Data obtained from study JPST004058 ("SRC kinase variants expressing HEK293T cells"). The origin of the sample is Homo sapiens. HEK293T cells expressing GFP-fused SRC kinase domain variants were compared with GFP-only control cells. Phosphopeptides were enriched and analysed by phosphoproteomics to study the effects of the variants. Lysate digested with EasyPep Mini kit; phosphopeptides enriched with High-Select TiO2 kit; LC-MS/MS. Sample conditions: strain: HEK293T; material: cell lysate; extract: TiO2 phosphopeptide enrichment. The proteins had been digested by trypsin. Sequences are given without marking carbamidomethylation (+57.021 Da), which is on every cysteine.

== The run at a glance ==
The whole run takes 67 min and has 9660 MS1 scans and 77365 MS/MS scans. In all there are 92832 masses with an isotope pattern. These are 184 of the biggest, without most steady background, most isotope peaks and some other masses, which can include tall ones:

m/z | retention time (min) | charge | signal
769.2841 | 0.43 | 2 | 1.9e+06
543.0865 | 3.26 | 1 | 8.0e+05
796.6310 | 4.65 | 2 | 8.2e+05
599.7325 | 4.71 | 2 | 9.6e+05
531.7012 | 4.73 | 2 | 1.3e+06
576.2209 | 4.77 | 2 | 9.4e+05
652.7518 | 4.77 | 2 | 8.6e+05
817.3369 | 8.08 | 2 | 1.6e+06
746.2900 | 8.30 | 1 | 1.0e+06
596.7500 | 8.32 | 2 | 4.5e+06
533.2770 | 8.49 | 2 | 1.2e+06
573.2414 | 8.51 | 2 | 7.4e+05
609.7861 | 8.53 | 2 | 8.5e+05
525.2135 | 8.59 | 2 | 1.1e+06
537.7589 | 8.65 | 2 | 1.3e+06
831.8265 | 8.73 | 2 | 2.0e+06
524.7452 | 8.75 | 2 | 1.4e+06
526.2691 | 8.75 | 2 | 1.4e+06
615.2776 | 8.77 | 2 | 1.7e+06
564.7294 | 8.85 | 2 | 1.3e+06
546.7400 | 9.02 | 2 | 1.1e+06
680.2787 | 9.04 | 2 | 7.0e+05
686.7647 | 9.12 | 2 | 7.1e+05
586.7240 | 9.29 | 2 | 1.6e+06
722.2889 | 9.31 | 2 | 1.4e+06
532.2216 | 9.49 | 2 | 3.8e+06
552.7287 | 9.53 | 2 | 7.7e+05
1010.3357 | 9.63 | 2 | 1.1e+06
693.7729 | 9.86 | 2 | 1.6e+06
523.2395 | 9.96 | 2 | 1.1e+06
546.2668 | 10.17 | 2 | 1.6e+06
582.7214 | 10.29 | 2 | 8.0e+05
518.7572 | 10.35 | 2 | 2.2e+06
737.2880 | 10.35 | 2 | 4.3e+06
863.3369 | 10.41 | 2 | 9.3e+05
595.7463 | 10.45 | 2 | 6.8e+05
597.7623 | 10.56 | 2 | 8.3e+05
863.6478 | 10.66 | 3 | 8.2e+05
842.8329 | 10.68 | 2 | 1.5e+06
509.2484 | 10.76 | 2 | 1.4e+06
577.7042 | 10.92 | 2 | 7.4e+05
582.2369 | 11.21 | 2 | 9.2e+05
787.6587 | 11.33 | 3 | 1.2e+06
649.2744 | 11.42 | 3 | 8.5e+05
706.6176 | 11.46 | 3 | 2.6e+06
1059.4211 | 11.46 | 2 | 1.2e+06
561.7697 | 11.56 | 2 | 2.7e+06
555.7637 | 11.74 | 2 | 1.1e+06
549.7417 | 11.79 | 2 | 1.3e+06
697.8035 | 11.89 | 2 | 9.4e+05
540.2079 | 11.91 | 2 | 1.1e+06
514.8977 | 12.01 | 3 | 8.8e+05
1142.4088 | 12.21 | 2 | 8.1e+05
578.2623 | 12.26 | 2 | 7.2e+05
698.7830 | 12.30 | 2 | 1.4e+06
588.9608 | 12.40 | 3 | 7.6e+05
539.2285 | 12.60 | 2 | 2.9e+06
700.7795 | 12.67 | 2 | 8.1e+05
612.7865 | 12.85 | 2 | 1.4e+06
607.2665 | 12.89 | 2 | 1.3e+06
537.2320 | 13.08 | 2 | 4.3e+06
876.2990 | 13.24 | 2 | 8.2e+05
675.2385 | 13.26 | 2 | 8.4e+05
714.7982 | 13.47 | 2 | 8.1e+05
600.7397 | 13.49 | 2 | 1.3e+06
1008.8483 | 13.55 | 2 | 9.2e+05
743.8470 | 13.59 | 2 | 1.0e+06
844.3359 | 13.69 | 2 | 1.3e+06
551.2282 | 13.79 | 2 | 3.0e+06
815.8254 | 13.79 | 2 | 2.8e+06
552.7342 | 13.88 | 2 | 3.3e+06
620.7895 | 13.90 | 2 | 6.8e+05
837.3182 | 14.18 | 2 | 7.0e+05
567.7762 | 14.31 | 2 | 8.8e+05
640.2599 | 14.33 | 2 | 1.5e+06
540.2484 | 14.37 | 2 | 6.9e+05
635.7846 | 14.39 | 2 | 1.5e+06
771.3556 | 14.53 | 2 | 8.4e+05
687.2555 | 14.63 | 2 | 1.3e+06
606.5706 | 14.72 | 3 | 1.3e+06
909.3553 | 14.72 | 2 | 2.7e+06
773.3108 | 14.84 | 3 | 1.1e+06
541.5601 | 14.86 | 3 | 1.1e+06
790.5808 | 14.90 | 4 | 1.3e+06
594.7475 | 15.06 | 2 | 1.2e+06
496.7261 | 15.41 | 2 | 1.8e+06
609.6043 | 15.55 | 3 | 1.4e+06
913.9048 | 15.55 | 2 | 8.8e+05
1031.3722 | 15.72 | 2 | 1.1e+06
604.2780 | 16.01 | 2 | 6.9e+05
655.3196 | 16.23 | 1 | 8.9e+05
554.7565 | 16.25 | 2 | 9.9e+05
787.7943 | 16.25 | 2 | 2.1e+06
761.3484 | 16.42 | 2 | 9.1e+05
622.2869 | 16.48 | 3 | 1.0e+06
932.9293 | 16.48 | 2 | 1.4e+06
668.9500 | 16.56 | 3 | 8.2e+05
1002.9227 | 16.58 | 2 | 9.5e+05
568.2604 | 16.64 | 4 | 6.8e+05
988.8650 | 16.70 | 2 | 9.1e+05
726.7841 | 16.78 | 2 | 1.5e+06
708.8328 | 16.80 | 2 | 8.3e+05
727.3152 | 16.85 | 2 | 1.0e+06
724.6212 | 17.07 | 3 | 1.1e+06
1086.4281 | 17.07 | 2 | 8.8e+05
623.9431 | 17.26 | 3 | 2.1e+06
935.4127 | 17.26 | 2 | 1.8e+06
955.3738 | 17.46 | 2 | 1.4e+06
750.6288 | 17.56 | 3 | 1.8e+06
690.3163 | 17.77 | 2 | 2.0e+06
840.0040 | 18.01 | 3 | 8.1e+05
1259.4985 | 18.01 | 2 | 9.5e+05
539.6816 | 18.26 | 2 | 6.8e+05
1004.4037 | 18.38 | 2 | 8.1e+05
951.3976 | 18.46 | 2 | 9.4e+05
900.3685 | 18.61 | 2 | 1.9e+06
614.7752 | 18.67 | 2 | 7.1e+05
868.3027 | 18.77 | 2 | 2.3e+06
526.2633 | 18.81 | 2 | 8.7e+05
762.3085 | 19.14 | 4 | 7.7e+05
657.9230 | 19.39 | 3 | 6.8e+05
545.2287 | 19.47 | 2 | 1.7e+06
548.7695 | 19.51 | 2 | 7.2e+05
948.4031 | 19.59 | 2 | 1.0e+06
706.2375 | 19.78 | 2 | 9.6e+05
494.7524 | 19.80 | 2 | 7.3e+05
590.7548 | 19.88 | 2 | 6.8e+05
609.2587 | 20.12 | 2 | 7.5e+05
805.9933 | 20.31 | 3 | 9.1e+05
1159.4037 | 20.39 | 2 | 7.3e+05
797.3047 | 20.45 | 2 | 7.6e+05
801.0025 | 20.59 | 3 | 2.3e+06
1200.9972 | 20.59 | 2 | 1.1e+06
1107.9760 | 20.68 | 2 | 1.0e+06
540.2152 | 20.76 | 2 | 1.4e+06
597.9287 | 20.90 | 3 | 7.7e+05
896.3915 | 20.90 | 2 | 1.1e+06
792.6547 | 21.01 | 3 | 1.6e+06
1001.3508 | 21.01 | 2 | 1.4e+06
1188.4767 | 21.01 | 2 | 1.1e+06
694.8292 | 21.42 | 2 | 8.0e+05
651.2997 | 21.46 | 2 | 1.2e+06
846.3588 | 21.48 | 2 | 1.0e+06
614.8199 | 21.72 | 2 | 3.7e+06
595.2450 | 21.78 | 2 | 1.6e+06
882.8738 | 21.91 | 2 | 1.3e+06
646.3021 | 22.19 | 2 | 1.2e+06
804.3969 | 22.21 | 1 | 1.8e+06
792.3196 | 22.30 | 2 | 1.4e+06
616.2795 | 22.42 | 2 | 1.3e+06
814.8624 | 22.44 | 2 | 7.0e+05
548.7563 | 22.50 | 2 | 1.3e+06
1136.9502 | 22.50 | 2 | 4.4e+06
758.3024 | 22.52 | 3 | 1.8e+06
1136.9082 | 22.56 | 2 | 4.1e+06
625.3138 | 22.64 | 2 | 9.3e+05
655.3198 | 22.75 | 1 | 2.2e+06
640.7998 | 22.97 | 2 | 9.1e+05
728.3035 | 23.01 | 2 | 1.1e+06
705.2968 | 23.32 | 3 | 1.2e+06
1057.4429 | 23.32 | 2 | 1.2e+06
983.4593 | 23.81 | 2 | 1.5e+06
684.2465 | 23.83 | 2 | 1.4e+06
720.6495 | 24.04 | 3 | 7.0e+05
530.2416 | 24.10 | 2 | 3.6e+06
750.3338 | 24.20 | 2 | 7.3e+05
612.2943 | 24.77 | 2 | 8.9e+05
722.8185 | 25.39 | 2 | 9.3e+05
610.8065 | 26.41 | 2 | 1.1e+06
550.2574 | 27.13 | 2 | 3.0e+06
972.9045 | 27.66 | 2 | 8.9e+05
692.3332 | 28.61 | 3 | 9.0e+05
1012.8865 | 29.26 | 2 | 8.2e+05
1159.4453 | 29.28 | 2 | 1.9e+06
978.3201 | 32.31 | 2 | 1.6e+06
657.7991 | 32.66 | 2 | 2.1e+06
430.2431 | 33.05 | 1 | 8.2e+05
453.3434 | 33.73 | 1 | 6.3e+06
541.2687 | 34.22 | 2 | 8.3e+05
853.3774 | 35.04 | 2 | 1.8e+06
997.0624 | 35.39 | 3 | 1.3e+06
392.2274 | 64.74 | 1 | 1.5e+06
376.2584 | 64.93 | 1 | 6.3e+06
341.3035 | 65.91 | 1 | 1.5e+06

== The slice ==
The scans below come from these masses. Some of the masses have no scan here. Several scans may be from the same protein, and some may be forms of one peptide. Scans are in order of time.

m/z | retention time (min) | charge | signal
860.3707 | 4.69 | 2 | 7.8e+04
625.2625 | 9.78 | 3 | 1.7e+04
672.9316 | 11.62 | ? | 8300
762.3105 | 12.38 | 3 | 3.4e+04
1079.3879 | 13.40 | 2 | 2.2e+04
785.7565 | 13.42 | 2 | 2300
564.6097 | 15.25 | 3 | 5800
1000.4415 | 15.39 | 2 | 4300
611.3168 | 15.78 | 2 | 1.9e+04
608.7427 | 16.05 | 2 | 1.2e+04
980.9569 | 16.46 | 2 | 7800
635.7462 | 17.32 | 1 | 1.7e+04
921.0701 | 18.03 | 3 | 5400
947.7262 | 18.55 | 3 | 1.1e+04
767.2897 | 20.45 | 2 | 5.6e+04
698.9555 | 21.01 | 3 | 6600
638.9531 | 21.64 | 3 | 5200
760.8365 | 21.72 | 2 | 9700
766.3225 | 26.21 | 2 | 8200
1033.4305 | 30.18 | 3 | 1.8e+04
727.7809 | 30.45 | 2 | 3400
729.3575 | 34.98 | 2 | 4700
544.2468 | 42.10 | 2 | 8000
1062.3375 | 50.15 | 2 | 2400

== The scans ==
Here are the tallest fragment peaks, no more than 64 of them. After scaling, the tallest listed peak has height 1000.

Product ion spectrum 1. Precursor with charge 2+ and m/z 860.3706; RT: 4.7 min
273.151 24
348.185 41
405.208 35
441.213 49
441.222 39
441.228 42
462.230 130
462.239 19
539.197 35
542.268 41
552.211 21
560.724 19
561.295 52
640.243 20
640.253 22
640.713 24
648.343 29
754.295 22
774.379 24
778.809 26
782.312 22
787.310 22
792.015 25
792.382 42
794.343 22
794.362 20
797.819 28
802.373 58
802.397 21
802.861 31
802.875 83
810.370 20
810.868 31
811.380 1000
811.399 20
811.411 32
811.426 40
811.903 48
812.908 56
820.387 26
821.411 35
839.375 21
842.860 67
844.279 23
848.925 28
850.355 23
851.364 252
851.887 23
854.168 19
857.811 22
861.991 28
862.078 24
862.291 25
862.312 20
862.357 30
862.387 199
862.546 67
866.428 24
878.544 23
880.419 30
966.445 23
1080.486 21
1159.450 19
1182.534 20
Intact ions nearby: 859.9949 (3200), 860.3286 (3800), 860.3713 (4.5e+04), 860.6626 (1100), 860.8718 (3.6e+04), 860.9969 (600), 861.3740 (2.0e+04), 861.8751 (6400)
Fragment annotation:
* 273.151 = y3-H2O
* 348.185 = y4
* 405.208 = y5
* 441.222 = b4-H3PO4
* 462.230 = y6
* 539.197 = b4
* 542.268 = b5-H3PO4
* 561.295 = y7
* 640.243 = b5
* 648.343 = y8
* 754.295 = b7
* 774.379 = y10-H2O
* 778.809 = b18-NH3++
* 782.312 = y18++
* 787.310 = b18++
* 792.382 = y10
* 811.380 = prec-H3PO4++
* 851.364 = prec-H2O++
* 862.387 = y11-NH3
* 966.445 = y12
* 1080.486 = y14
* 1159.450 = b12
Peptide: RTNS[Phospho]TGGSSGSSVGGGSGK
Estimated probability: 65%
Could also be: RT[Phospho]NSTGGSSGSSVGGGSGK 30%
The peaks do not settle the modification site.
From: ELKS/Rab6-interacting/CAST family member 1 (ERC1, Q8IUD2)

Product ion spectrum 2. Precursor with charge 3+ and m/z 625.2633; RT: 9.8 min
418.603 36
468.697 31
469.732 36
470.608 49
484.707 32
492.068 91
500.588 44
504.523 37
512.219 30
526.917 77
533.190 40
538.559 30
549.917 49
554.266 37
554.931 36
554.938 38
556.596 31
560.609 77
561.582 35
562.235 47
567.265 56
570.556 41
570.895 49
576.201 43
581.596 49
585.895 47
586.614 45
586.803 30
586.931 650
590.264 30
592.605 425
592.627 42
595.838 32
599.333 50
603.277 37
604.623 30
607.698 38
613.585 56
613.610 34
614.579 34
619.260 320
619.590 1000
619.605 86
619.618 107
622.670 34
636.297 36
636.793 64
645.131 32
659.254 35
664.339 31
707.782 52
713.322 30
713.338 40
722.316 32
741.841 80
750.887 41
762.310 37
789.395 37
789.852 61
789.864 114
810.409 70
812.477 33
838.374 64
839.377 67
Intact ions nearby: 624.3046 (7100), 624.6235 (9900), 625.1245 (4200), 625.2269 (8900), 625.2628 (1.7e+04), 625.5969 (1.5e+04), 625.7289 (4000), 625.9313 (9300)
Fragment annotation:
* 567.265 = y10++
* 586.803 = y11-H3PO4++
* 592.605 = prec-H3PO4+++
* 619.260 = prec-H2O+++
* 619.590 = prec-NH3+++
* 789.864 = y15++
* 810.409 = y8
Peptide: QS[Phospho]PGPGHRS[Phospho]PDSGHVAK
Estimated probability: 85%
From: Axin-1 (AXIN1, O15169)

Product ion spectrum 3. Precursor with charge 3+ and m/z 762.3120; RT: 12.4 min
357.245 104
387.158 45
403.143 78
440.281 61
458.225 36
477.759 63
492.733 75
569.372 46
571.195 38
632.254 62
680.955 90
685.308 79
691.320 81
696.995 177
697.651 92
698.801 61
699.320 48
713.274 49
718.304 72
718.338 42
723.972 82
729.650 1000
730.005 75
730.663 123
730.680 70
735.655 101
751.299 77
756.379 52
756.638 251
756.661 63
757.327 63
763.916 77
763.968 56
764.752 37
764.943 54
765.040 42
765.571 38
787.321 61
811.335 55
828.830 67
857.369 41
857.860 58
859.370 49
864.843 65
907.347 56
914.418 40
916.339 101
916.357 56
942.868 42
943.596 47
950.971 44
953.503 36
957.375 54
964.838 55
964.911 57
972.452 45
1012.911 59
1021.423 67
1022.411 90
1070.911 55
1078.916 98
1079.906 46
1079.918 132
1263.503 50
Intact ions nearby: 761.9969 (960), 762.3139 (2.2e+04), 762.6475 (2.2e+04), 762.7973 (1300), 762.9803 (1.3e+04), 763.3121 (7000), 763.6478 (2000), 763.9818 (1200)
Fragment annotation:
* 357.245 = y3
* 440.281 = y4-H3PO4
* 632.254 = y9++
* 729.650 = prec-H3PO4+++
* 756.638 = prec-NH3+++
* 857.369 = y15-H3PO4++
* 964.838 = b16++
* 1022.411 = b10
* 1078.916 = y18++
* 1263.503 = y9
Peptide: KDETSSSSEANS[Phospho]RCQT[Phospho]PIK
Estimated probability: 70%
From: Histone-lysine N-methyltransferase EZH2 (EZH2, Q15910), if the peptide is right

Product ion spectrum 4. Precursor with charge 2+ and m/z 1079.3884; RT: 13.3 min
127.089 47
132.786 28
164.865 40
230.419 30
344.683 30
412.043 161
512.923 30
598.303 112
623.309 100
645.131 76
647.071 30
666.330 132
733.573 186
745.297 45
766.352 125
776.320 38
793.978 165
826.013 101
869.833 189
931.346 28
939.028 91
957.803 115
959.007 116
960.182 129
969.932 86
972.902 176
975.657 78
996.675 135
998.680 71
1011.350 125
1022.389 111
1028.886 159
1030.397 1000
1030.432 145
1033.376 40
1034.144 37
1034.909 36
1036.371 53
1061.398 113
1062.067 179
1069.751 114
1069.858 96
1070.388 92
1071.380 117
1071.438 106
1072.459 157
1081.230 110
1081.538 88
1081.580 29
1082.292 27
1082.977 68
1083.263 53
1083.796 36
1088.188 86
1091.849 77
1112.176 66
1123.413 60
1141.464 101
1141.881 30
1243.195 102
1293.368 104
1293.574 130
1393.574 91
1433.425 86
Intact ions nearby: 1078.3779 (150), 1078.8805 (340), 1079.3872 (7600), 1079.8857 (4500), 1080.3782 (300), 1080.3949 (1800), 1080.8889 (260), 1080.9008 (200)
Fragment annotation:
* 666.330 = b6
* 957.803 = b16++
* 1030.397 = prec-H3PO4++
* 1036.371 = y8
* 1070.388 = prec-H2O++
* 1123.413 = y9
Peptide: HIVSNDSS[Phospho]DSDDES[Phospho]HEPK
Estimated probability: 20%
Could also be: HIVSNDS[Phospho]SDSDDES[Phospho]HEPK 20%; HIVSNDSSDS[Phospho]DDES[Phospho]HEPK 5%; HIVSNDS[Phospho]SDS[Phospho]DDESHEPK 5%
The peaks do not settle the modification site.
From: Cytosolic phospholipase A2 (PLA2G4A, P47712), if the peptide is right

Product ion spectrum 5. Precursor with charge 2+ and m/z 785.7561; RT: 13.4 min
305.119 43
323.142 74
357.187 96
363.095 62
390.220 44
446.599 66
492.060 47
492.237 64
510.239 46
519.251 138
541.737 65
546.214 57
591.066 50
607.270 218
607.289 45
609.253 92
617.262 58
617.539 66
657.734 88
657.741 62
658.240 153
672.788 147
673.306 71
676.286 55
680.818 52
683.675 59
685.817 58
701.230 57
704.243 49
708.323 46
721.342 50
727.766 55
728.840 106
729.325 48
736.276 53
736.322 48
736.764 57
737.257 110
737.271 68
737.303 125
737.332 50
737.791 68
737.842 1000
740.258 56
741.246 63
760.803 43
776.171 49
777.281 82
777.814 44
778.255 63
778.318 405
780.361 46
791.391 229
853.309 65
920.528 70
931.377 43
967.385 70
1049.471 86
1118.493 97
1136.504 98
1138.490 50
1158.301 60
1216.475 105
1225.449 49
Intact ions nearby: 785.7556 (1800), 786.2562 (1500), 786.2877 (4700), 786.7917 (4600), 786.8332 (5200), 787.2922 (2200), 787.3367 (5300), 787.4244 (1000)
Fragment annotation:
* 363.095 = b3
* 519.251 = y5
* 736.764 = prec-H3PO4++
* 737.271 = prec-H3PO4++ M+1
* 1225.449 = y11-H3PO4
Peptide: SCDS[Phospho]DEDYEASGR
Estimated probability: 50%
Could also be: SCDSDEDY[Phospho]EASGR 30%; S[Phospho]CDSDEDYEASGR 5%
The peaks do not settle the modification site.
From: Pleckstrin homology domain-containing family H member 2 (PLEKHH2, Q8IVE3)

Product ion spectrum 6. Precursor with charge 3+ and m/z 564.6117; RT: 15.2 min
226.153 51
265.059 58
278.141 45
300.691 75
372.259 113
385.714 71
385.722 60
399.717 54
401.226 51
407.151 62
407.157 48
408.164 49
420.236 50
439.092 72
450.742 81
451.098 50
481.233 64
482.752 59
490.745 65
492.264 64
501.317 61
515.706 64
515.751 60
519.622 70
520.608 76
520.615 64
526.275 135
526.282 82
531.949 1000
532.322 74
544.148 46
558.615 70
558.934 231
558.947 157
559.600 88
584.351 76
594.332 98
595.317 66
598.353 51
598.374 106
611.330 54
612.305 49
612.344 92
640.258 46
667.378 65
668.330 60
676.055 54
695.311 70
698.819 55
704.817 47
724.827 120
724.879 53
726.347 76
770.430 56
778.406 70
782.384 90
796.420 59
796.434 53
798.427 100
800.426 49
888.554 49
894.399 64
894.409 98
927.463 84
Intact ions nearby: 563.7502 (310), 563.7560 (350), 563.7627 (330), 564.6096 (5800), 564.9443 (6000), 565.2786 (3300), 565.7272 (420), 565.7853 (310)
Fragment annotation:
* 226.153 = y2-H2O
* 265.059 = internal S[Phospho]P
* 372.259 = y3
* 399.717 = b6++
* 531.949 = prec-H3PO4+++
* 558.934 = prec-NH3+++
* 584.351 = a5
* 594.332 = b5-H2O
* 595.317 = b5-NH3
* 598.353 = y5
* 612.344 = b5
* 667.378 = y6-H3PO4
* 695.311 = y11-H2O++
* 724.827 = b11++
* 770.430 = a6
* 796.420 = y7-H3PO4
* 798.427 = b6
* 894.399 = y7
* 927.463 = b7
Peptide: KRPETWES[Phospho]PEKPK
Estimated probability: 99%
From: Zinc finger protein 318 (ZNF318, Q5VUA4)

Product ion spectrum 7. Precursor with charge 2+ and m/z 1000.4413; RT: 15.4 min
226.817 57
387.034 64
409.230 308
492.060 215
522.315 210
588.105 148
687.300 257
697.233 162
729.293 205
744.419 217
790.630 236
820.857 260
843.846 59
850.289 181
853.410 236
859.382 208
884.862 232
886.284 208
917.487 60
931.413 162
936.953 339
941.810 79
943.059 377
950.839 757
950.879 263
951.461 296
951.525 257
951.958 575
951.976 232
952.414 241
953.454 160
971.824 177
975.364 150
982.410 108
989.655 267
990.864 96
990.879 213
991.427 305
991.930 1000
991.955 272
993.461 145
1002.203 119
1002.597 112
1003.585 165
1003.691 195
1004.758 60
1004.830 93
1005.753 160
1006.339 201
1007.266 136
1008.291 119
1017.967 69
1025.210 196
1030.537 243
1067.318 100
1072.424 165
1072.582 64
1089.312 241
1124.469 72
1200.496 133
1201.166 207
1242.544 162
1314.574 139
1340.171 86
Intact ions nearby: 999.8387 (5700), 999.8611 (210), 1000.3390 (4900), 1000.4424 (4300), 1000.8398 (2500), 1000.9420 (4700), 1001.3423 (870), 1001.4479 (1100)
Fragment annotation:
* 687.300 = b6
* 729.293 = y6
* 859.382 = b8
* 951.461 = prec-H3PO4++
* 951.958 = prec-H3PO4++ M+1
* 991.427 = prec-H2O++
* 991.930 = prec-NH3++
* 1124.469 = y10-NH3
* 1242.544 = y11
Peptide: EINSDQATQGNISS[Phospho]DRGK
Estimated probability: 35%
Could also be: EINSDQATQGNIS[Phospho]SDRGK 20%
The peaks do not settle the modification site.
From: Sister chromatid cohesion protein PDS5 homolog A (PDS5A, Q29RF7), if the peptide is right

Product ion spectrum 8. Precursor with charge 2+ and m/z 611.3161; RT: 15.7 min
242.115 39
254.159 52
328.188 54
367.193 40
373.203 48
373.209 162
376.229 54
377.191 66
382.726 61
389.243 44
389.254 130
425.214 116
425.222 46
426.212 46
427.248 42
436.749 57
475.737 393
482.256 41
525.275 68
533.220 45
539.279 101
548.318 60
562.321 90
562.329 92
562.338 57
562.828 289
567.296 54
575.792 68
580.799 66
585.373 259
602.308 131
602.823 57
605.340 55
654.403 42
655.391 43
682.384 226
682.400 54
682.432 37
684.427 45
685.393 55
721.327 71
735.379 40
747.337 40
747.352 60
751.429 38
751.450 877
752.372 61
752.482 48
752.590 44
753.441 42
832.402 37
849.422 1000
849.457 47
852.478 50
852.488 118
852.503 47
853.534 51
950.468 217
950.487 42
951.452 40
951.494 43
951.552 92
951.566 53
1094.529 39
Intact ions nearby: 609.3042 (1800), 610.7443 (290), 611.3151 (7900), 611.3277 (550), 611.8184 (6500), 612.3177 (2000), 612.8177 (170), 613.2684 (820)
Fragment annotation: none
Peptide: no reliable match

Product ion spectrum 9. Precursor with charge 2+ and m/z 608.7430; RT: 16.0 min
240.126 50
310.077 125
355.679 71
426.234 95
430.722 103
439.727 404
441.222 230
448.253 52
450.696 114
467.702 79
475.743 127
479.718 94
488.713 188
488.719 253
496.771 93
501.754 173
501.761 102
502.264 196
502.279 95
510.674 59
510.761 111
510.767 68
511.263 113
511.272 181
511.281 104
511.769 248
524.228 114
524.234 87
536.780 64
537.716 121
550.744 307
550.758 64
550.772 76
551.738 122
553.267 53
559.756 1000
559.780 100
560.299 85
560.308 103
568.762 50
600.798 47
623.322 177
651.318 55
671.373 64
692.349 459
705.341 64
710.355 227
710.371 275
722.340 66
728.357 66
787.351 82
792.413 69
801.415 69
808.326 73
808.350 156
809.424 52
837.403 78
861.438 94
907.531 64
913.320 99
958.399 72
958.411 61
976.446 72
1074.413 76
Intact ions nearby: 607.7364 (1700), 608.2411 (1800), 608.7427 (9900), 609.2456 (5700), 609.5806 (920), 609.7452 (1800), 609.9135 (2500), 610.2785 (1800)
Fragment annotation:
* 310.077 = b3
* 355.679 = y6-H3PO4++
* 441.222 = y3
* 488.719 = y8-H3PO4++
* 524.234 = y9-H3PO4++
* 559.756 = prec-H3PO4++
* 623.322 = y5-H3PO4
* 710.355 = y6-H3PO4
* 808.326 = y6
* 809.424 = y7-H3PO4
* 913.320 = b8
* 1074.413 = y8
Peptide: AAS[Phospho]VSS[Phospho]LHER
Estimated probability: 85%
Could also be: AAS[Phospho]VS[Phospho]SLHER 15%
The peaks do not settle the modification site.
From: Kinesin-like protein KIF1A (KIF1A, Q12756)

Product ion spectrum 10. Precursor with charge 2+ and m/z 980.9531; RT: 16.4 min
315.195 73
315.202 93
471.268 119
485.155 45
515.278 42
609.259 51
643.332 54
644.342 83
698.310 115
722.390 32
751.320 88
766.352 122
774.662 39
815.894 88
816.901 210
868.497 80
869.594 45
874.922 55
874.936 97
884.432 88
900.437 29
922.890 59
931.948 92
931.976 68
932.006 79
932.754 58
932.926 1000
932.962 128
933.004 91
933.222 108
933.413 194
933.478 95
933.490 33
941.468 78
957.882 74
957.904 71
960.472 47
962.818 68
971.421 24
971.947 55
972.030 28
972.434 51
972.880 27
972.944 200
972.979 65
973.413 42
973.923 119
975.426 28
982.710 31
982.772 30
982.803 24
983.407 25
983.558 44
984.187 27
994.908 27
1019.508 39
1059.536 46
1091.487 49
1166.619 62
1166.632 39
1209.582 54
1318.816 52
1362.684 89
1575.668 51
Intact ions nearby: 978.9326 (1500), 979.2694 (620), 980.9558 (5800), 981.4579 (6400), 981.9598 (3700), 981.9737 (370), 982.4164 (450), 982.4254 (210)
Fragment annotation:
* 315.202 = y3
* 515.278 = y5
* 643.332 = y6
* 698.310 = b7-H3PO4
* 766.352 = y14++
* 815.894 = y15++
* 868.497 = y8
* 874.936 = y17-H3PO4++
* 931.976 = prec-H3PO4++
* 971.947 = prec-H2O++
* 972.434 = prec-NH3++
* 1362.684 = y13-H3PO4
* 1575.668 = b14
Peptide: NTDVAQS[Phospho]PEAPKQEAPAK
Estimated probability: 99%
From: Ribosome-binding protein 1 (RRBP1, Q9P2E9)

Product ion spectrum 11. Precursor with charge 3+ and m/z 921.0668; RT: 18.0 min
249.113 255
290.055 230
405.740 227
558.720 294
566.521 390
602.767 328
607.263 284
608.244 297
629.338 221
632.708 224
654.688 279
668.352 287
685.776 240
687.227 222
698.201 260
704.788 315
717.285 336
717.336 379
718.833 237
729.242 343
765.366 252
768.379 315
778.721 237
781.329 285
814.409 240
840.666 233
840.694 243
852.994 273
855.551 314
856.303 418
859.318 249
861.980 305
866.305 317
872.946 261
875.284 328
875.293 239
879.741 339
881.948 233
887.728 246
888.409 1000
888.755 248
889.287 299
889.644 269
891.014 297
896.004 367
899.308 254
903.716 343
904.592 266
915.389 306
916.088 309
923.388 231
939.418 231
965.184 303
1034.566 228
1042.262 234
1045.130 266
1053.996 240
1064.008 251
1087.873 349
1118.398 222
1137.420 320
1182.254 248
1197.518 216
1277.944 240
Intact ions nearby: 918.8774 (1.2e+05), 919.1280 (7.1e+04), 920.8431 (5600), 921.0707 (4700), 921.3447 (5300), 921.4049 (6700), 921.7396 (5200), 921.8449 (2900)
Fragment annotation:
* 668.352 = y12-NH3++
* 704.788 = b14-H3PO4++
* 888.409 = prec-H3PO4+++
* 915.389 = prec-NH3+++
Peptide: S[Phospho]HSGTS[Phospho]PDNTAPPPPPPRPQPSHSR
Estimated probability: 15%
Could also be: S[Phospho]HSGTSPDNTAPPPPPPRPQPS[Phospho]HSR 10%; S[Phospho]HSGTSPDNTAPPPPPPRPQPSHS[Phospho]R 10%; S[Phospho]HS[Phospho]GTSPDNTAPPPPPPRPQPSHSR 5%
The peaks do not settle the modification site.
From: RalBP1-associated Eps domain-containing protein 1 (REPS1, Q96D71), if the peptide is right

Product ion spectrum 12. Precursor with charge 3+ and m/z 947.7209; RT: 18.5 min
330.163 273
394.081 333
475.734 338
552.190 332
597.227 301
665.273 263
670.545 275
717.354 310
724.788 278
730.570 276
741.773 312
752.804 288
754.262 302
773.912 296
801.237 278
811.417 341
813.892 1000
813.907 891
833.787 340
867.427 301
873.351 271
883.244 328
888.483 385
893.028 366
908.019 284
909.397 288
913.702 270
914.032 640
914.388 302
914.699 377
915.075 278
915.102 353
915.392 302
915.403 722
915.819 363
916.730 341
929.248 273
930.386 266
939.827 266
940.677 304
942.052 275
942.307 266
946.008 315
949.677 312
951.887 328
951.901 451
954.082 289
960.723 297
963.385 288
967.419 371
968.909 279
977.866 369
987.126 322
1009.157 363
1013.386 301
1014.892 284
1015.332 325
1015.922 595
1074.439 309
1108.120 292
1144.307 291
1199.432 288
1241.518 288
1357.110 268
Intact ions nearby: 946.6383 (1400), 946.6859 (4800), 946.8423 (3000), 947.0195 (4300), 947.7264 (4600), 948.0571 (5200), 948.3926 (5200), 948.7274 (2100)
Fragment annotation:
* 813.892 = y14++
* 915.075 = prec-H3PO4+++
* 915.403 = prec-H3PO4+++ M+1
* 929.248 = b8
* 942.052 = prec-NH3+++
* 1241.518 = b23-H3PO4++
Peptide: S[Phospho]HSGTS[Phospho]PDNTAPPPPPPRPQPS[Phospho]HSR
Estimated probability: 15%
Could also be: S[Phospho]HSGTS[Phospho]PDNTAPPPPPPRPQPSHS[Phospho]R 10%; S[Phospho]HSGTS[Phospho]PDNT[Phospho]APPPPPPRPQPSHSR 10%
The peaks do not settle the modification site.
From: RalBP1-associated Eps domain-containing protein 1 (REPS1, Q96D71), if the peptide is right

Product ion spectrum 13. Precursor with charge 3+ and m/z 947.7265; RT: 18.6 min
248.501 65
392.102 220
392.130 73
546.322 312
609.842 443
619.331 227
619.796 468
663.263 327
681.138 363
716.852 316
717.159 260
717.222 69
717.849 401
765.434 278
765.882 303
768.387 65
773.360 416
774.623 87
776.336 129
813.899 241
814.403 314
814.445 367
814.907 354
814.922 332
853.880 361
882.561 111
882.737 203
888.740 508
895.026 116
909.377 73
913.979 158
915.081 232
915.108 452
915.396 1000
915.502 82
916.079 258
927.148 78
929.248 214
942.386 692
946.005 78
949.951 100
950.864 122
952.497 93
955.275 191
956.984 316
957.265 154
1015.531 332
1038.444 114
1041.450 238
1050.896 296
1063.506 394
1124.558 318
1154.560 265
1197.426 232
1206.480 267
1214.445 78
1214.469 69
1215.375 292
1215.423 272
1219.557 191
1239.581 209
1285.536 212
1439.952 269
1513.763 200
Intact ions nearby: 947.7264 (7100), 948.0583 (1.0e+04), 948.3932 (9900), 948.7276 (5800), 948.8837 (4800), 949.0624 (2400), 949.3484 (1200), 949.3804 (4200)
Fragment annotation:
* 392.102 = b3
* 619.331 = y11-H3PO4++
* 619.796 = y10++
* 663.263 = y5
* 716.852 = y12++
* 717.159 = b6
* 813.899 = y14++
* 814.403 = y14++ M+1
* 814.907 = y14++ M+2
* 929.248 = b8
* 1214.445 = b12-H3PO4
* 1215.375 = b11
Peptide: S[Phospho]HSGTS[Phospho]PDNTAPPPPPPRPQPSHS[Phospho]R
Estimated probability: 40%
Could also be: S[Phospho]HSGTS[Phospho]PDNTAPPPPPPRPQPS[Phospho]HSR 20%; S[Phospho]HS[Phospho]GTSPDNTAPPPPPPRPQPSHS[Phospho]R 10%
The peaks do not settle the modification site.
From: RalBP1-associated Eps domain-containing protein 1 (REPS1, Q96D71), if the peptide is right

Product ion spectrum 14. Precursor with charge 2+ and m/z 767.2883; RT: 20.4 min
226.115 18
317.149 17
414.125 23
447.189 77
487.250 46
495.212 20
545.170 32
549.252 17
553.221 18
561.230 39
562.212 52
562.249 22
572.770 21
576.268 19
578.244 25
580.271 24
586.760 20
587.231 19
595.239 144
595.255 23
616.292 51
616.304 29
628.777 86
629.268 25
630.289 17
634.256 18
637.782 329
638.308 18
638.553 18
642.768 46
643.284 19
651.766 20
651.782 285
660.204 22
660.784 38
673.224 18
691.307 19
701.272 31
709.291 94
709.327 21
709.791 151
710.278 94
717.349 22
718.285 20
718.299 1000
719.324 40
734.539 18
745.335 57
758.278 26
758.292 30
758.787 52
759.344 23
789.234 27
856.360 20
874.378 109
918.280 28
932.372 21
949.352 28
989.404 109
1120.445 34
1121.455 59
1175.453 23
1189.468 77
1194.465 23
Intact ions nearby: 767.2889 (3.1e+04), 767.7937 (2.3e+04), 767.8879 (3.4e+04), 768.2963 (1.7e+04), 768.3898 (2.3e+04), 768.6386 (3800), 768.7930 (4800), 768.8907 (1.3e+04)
Fragment annotation:
* 226.115 = b2-H2O
* 414.125 = y3
* 447.189 = y4-H3PO4
* 487.250 = b4
* 545.170 = y4
* 562.212 = y5-H3PO4
* 595.239 = b10-H3PO4++
* 616.292 = b5
* 651.782 = b11-H3PO4++
* 660.784 = y11-H3PO4++
* 718.299 = prec-H3PO4++
* 745.335 = b6
* 758.278 = prec-H2O++
* 789.234 = y6
* 856.360 = b7-H2O
* 874.378 = b7
* 918.280 = y7
* 949.352 = y8-H3PO4
* 989.404 = b8
* 1120.445 = b9
* 1189.468 = b10-H3PO4
Peptide: DKKDEEEDMS[Phospho]LD
Estimated probability: 99%
From: Proteasomal ubiquitin receptor ADRM1 (ADRM1, Q16186)

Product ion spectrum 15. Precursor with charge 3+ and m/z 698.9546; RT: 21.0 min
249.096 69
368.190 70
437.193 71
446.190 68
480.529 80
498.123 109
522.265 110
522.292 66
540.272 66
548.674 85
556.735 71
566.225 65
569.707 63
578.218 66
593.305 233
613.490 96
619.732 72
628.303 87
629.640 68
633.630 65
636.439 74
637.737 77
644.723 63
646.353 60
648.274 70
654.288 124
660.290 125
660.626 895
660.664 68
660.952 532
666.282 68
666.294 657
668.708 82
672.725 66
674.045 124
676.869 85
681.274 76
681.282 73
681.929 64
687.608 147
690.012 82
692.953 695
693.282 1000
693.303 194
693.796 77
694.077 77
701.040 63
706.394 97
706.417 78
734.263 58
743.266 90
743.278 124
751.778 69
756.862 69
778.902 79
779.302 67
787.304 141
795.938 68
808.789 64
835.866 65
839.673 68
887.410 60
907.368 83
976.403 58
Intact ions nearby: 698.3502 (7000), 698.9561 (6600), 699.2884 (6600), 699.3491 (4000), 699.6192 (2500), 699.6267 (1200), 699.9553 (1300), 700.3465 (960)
Fragment annotation:
* 249.096 = b2-NH3
* 522.265 = y4
* 593.305 = y5
* 666.282 = b5-NH3
* 666.294 = prec-H3PO4+++
* 692.953 = prec-H2O+++
* 693.282 = prec-NH3+++
* 706.394 = y6
* 743.266 = b12-NH3++
* 751.778 = b12++
* 787.304 = b13++
* 887.410 = y7
Peptide: QHCRTPSSSS[Phospho]T[Phospho]LAYSPR
Estimated probability: 20%
Could also be: QHCRTPSSS[Phospho]ST[Phospho]LAYSPR 10%; QHCRTPSS[Phospho]SST[Phospho]LAYSPR 10%; QHCRTPSSS[Phospho]S[Phospho]TLAYSPR 10%
The peaks do not settle the modification site.
From: E3 ubiquitin-protein ligase TRAF7 (TRAF7, Q6Q0C0), if the peptide is right

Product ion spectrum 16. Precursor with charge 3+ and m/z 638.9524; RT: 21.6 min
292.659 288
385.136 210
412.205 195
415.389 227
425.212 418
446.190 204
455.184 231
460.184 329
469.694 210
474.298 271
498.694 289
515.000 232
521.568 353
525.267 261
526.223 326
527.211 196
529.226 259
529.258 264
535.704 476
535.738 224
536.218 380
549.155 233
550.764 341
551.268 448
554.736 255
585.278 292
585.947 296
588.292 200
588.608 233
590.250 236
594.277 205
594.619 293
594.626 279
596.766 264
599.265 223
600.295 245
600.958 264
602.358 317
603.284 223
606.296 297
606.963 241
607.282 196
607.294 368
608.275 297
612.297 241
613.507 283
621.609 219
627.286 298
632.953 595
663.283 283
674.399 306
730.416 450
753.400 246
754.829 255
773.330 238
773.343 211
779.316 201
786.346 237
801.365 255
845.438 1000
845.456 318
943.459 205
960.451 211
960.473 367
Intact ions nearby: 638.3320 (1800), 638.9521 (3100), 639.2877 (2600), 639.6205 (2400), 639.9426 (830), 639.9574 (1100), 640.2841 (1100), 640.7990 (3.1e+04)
Fragment annotation:
* 412.205 = b4-H2O
* 469.694 = b9-NH3++
* 474.298 = y4
* 527.211 = b10-NH3++
* 535.704 = b10++
* 550.764 = y11-H2O++
* 551.268 = y11-NH3++
* 594.277 = y12-H2O++
* 602.358 = y5
* 603.284 = y12++
* 606.296 = prec-H3PO4+++
* 608.275 = b13-H3PO4++
* 632.953 = prec-H2O+++
* 730.416 = y7
* 779.316 = b7-H2O
* 786.346 = b16-H3PO4++
* 845.438 = y8
* 943.459 = y9-NH3
* 960.473 = y9
Peptide: ERGSS[Phospho]LSGTDDGAQEVVK
Estimated probability: 40%
Could also be: ERGS[Phospho]SLSGTDDGAQEVVK 35%; ERGSSLS[Phospho]GTDDGAQEVVK 15%
The peaks do not settle the modification site.
From: Brefeldin A-inhibited guanine nucleotide-exchange protein 2 (ARFGEF2, Q9Y6D5)

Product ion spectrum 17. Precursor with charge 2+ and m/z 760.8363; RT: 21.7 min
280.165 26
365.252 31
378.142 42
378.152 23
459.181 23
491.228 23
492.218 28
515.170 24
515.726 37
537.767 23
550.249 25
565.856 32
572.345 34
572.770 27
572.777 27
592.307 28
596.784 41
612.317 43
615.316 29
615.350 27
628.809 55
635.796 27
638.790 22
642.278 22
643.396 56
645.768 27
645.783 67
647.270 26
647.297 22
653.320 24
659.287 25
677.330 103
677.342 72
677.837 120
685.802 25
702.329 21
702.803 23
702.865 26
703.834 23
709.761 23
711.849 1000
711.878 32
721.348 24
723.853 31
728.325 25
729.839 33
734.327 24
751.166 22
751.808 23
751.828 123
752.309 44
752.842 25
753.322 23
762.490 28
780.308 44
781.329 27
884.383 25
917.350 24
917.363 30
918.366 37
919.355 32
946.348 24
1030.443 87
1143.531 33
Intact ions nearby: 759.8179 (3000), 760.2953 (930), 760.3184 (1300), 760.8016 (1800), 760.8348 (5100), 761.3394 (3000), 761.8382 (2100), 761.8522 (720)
Fragment annotation:
* 280.165 = b3-H3PO4
* 378.142 = b3
* 459.181 = y8++
* 491.228 = b4
* 515.726 = y9++
* 537.767 = b10-H3PO4++
* 550.249 = y5
* 628.809 = y11++
* 638.790 = b12-H3PO4++
* 643.396 = b6-H3PO4
* 647.270 = y6-H2O
* 677.342 = y12++
* 711.849 = prec-H3PO4++
* 751.828 = prec-H2O++
* 780.308 = y7
* 917.363 = y8
* 1030.443 = y9
* 1143.531 = y10
Peptide: S[Phospho]PIIIHDDNSSDK
Estimated probability: 99%
From: Bridge-like lipid transfer protein family member 1 (BLTP1, Q2LD37)

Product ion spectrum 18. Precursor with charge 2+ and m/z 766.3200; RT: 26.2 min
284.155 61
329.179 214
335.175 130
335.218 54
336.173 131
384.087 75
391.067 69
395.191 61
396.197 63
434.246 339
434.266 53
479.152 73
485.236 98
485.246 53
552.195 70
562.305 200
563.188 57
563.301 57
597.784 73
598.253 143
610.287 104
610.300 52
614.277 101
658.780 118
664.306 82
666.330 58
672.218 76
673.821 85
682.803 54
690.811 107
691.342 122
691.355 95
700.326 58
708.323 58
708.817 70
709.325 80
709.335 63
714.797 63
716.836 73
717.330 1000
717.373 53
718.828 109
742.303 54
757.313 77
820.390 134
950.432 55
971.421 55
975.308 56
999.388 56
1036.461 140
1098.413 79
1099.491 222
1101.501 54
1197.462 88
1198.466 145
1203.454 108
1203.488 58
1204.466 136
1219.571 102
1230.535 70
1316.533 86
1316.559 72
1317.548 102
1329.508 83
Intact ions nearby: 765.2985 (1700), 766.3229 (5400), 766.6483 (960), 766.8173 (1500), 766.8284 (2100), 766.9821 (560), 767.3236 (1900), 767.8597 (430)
Fragment annotation:
* 329.179 = b3
* 335.175 = y3
* 434.246 = y4
* 479.152 = b4-NH3
* 485.236 = b5-H3PO4
* 562.305 = y6
* 614.277 = b6-H3PO4
* 658.780 = y12++
* 673.821 = y13-H3PO4++
* 691.342 = y7
* 717.330 = prec-H3PO4++
* 757.313 = prec-H2O++
* 820.390 = y8
* 1036.461 = y10
* 1098.413 = b10
* 1099.491 = b11-H3PO4
* 1197.462 = b11
* 1203.454 = y11
* 1204.466 = y11 M+1
* 1230.535 = b12-H3PO4
* 1316.533 = y12
Peptide: SQLS[Phospho]SEEEGAVMGK
Estimated probability: 95%
From: Centrosomal protein of 162 kDa (CEP162, Q5TB80)

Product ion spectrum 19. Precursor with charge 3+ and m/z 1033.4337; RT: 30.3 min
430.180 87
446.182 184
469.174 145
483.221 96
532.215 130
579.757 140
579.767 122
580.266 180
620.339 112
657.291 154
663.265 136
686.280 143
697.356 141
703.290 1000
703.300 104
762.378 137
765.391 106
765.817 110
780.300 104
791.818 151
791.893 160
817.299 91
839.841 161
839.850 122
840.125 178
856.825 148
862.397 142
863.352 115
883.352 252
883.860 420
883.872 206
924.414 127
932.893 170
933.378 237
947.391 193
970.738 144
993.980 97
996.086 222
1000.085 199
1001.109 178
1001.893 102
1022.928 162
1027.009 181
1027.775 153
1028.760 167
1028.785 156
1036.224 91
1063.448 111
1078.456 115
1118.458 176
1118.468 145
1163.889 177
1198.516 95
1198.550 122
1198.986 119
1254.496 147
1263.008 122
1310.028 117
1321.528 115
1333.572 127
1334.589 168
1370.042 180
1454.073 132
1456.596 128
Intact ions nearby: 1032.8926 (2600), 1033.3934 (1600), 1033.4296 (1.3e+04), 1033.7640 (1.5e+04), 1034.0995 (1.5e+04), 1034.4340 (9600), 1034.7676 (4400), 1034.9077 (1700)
Fragment annotation:
* 446.182 = b5
* 532.215 = internal PAS[Phospho]PV
* 579.757 = y9++
* 663.265 = y10++
* 703.290 = b7
* 765.391 = y6-H3PO4
* 839.841 = y13++
* 863.352 = y6
* 883.352 = y14++
* 883.860 = y14++ M+1
* 932.893 = y15++
* 947.391 = y7-NH3
* 970.738 = y25+++
* 1198.516 = y20++
* 1254.496 = y21-NH3++
* 1263.008 = y21++
* 1310.028 = b24-H2O++
* 1333.572 = b13
* 1454.073 = b26-NH3++
Peptide: TSADAQEPAS[Phospho]PVVSPQQS[Phospho]PPTS[Phospho]PHTWR
Estimated probability: 60%
Could also be: TSADAQEPAS[Phospho]PVVSPQQS[Phospho]PPTSPHT[Phospho]WR 5%
The peaks do not settle the modification site.
From: RalBP1-associated Eps domain-containing protein 1 (REPS1, Q96D71), if the peptide is right

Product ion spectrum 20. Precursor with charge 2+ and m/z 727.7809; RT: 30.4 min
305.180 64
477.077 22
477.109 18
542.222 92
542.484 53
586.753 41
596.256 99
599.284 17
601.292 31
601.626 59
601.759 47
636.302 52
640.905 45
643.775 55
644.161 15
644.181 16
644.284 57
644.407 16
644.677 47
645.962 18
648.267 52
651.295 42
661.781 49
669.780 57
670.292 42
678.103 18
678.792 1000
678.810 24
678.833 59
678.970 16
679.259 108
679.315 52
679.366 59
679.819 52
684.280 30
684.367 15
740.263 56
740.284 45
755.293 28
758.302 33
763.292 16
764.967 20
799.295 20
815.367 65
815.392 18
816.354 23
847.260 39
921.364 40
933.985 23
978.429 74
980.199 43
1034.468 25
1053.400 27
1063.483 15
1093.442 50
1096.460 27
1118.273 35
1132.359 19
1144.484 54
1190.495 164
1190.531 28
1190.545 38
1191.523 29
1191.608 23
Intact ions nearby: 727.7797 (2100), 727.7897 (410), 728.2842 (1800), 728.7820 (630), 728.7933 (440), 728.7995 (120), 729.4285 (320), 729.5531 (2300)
Fragment annotation:
* 305.180 = y3
* 542.222 = b5-H3PO4
* 586.753 = y10-H2O++
* 599.284 = y5
* 644.284 = y11++
* 678.792 = prec-H3PO4++
* 758.302 = b7-H3PO4
* 815.367 = y7
* 921.364 = b8-H3PO4
* 978.429 = y8
* 1093.442 = y9
* 1132.359 = b9-H2O
* 1190.495 = y10
Peptide: S[Phospho]PPDYSEYMTGK
Estimated probability: 99%
From: Transcriptional repressor protein YY1 (YY1, P25490)

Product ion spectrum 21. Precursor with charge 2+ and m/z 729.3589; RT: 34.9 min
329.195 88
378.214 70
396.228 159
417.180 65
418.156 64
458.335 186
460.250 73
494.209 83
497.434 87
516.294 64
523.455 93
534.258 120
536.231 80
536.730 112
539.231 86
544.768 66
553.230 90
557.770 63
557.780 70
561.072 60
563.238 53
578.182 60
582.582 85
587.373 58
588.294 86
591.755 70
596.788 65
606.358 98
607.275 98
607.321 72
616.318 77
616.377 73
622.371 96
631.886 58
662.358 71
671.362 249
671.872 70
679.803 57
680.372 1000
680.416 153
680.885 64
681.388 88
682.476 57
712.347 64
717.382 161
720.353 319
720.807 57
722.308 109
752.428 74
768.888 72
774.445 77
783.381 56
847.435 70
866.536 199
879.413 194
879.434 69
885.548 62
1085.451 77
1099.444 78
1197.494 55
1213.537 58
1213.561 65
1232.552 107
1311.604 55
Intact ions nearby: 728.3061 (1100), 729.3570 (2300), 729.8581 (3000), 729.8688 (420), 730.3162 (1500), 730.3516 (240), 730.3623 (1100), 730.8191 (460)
Fragment annotation:
* 396.228 = b4-H3PO4
* 458.335 = y4
* 494.209 = b4
* 557.780 = b10-H3PO4++
* 587.373 = y5
* 606.358 = b6-H3PO4
* 607.321 = b11-H3PO4++
* 616.318 = y11-H3PO4++
* 680.372 = prec-H3PO4++
* 720.353 = prec-H2O++
* 866.536 = y8-H3PO4
* 1099.444 = b9
* 1232.552 = y10
* 1311.604 = b11
Peptide: KPST[Phospho]PLS[Phospho]EVIVK
Estimated probability: 65%
Could also be: KPS[Phospho]TPLS[Phospho]EVIVK 35%
The peaks do not settle the modification site.
From: DNA topoisomerase 2-binding protein 1 (TOPBP1, Q92547)

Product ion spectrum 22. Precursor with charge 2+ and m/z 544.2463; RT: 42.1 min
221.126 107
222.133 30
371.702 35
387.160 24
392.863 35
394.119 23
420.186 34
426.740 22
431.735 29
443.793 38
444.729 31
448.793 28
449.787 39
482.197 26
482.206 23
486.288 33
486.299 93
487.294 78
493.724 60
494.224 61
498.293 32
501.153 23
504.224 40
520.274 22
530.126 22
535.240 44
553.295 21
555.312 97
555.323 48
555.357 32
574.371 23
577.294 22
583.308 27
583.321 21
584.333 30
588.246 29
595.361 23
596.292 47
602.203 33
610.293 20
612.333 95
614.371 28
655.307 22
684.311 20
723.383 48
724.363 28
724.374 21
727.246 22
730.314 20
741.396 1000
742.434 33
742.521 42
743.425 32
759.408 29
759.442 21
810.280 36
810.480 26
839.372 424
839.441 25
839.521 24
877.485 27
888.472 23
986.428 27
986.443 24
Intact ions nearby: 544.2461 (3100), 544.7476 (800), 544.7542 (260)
Fragment annotation:
* 221.126 = a2
* 420.186 = y6++
* 444.729 = y7-H3PO4++
* 486.288 = y4
* 493.724 = y7++
* 494.224 = y7++ M+1
* 501.153 = internal FWS[Phospho]
* 504.224 = b4-H3PO4
* 535.240 = prec-H2O++
* 555.312 = y5-H3PO4
* 602.203 = b4
* 730.314 = b6-H3PO4
* 741.396 = y6-H3PO4
* 810.280 = b6-H2O
* 839.372 = y6
* 888.472 = y7-H3PO4
* 986.443 = y7
Peptide: TFWS[Phospho]PELK
Estimated probability: 98%
From: ELKS/Rab6-interacting/CAST family member 1 (ERC1, Q8IUD2) (or a close relative)

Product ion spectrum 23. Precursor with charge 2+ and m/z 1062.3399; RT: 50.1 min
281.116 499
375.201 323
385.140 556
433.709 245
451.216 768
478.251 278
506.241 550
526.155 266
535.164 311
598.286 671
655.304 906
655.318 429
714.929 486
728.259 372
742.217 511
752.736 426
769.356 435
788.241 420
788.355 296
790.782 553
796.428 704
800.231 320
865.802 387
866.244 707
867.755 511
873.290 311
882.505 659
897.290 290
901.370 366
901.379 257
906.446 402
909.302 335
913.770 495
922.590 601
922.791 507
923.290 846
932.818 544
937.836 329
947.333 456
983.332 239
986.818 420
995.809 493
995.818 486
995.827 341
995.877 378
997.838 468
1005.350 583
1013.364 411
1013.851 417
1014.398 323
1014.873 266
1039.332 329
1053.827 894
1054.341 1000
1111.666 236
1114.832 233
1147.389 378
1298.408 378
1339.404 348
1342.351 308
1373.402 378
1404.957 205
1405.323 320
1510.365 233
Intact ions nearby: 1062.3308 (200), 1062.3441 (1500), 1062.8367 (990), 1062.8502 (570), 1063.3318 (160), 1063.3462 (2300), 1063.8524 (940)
Fragment annotation: none
Peptide: no reliable match

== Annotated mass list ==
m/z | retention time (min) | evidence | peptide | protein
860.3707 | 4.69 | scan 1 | RTNS[Phospho]TGGSSGSSVGGGSGK (site uncertain) | ERC1
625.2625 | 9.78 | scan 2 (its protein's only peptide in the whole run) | QS[Phospho]PGPGHRS[Phospho]PDSGHVAK | AXIN1 (rests on one peptide)
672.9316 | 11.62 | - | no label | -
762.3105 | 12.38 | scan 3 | KDETSSSSEANS[Phospho]RCQT[Phospho]PIK (uncertain) | EZH2, if the peptide is right
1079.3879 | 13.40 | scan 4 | HIVSNDSS[Phospho]DSDDES[Phospho]HEPK (only a guess) | PLA2G4A, if the peptide is right
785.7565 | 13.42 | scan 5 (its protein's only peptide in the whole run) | SCDS[Phospho]DEDYEASGR (site uncertain) | PLEKHH2 (rests on one peptide)
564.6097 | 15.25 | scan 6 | KRPETWES[Phospho]PEKPK | ZNF318
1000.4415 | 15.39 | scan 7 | EINSDQATQGNISS[Phospho]DRGK (only a guess) | PDS5A, if the peptide is right
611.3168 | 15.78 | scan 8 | no label | -
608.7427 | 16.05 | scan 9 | AAS[Phospho]VSS[Phospho]LHER (site uncertain) | KIF1A
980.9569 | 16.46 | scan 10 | NTDVAQS[Phospho]PEAPKQEAPAK | RRBP1
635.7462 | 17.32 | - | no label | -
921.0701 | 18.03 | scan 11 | S[Phospho]HSGTS[Phospho]PDNTAPPPPPPRPQPSHSR (only a guess) | REPS1, if the peptide is right
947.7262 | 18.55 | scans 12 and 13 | S[Phospho]HSGTS[Phospho]PDNTAPPPPPPRPQPSHS[Phospho]R (only a guess) | REPS1, if the peptide is right
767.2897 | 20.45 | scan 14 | DKKDEEEDMS[Phospho]LD | ADRM1
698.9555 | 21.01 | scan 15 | QHCRTPSSSS[Phospho]T[Phospho]LAYSPR (only a guess) | TRAF7, if the peptide is right
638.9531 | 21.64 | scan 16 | ERGSS[Phospho]LSGTDDGAQEVVK (site uncertain) | ARFGEF2
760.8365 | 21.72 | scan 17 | S[Phospho]PIIIHDDNSSDK | BLTP1
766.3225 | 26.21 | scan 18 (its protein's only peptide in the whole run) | SQLS[Phospho]SEEEGAVMGK | CEP162 (rests on one peptide)
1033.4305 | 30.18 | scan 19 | TSADAQEPAS[Phospho]PVVSPQQS[Phospho]PPTS[Phospho]PHTWR (uncertain) | REPS1, if the peptide is right
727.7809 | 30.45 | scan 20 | S[Phospho]PPDYSEYMTGK | YY1
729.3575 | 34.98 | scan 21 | KPST[Phospho]PLS[Phospho]EVIVK (site uncertain) | TOPBP1
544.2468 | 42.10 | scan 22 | TFWS[Phospho]PELK | ERC1 (or a close relative)
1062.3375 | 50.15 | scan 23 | no label | -

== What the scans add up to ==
- Scans 1 and 22: 2 peptides of ELKS/Rab6-interacting/CAST family member 1 (ERC1, Q8IUD2). These scans cover residues 34-52 and 188-195 of its 1116 residues. 1 of the peptides could also come from a close relative.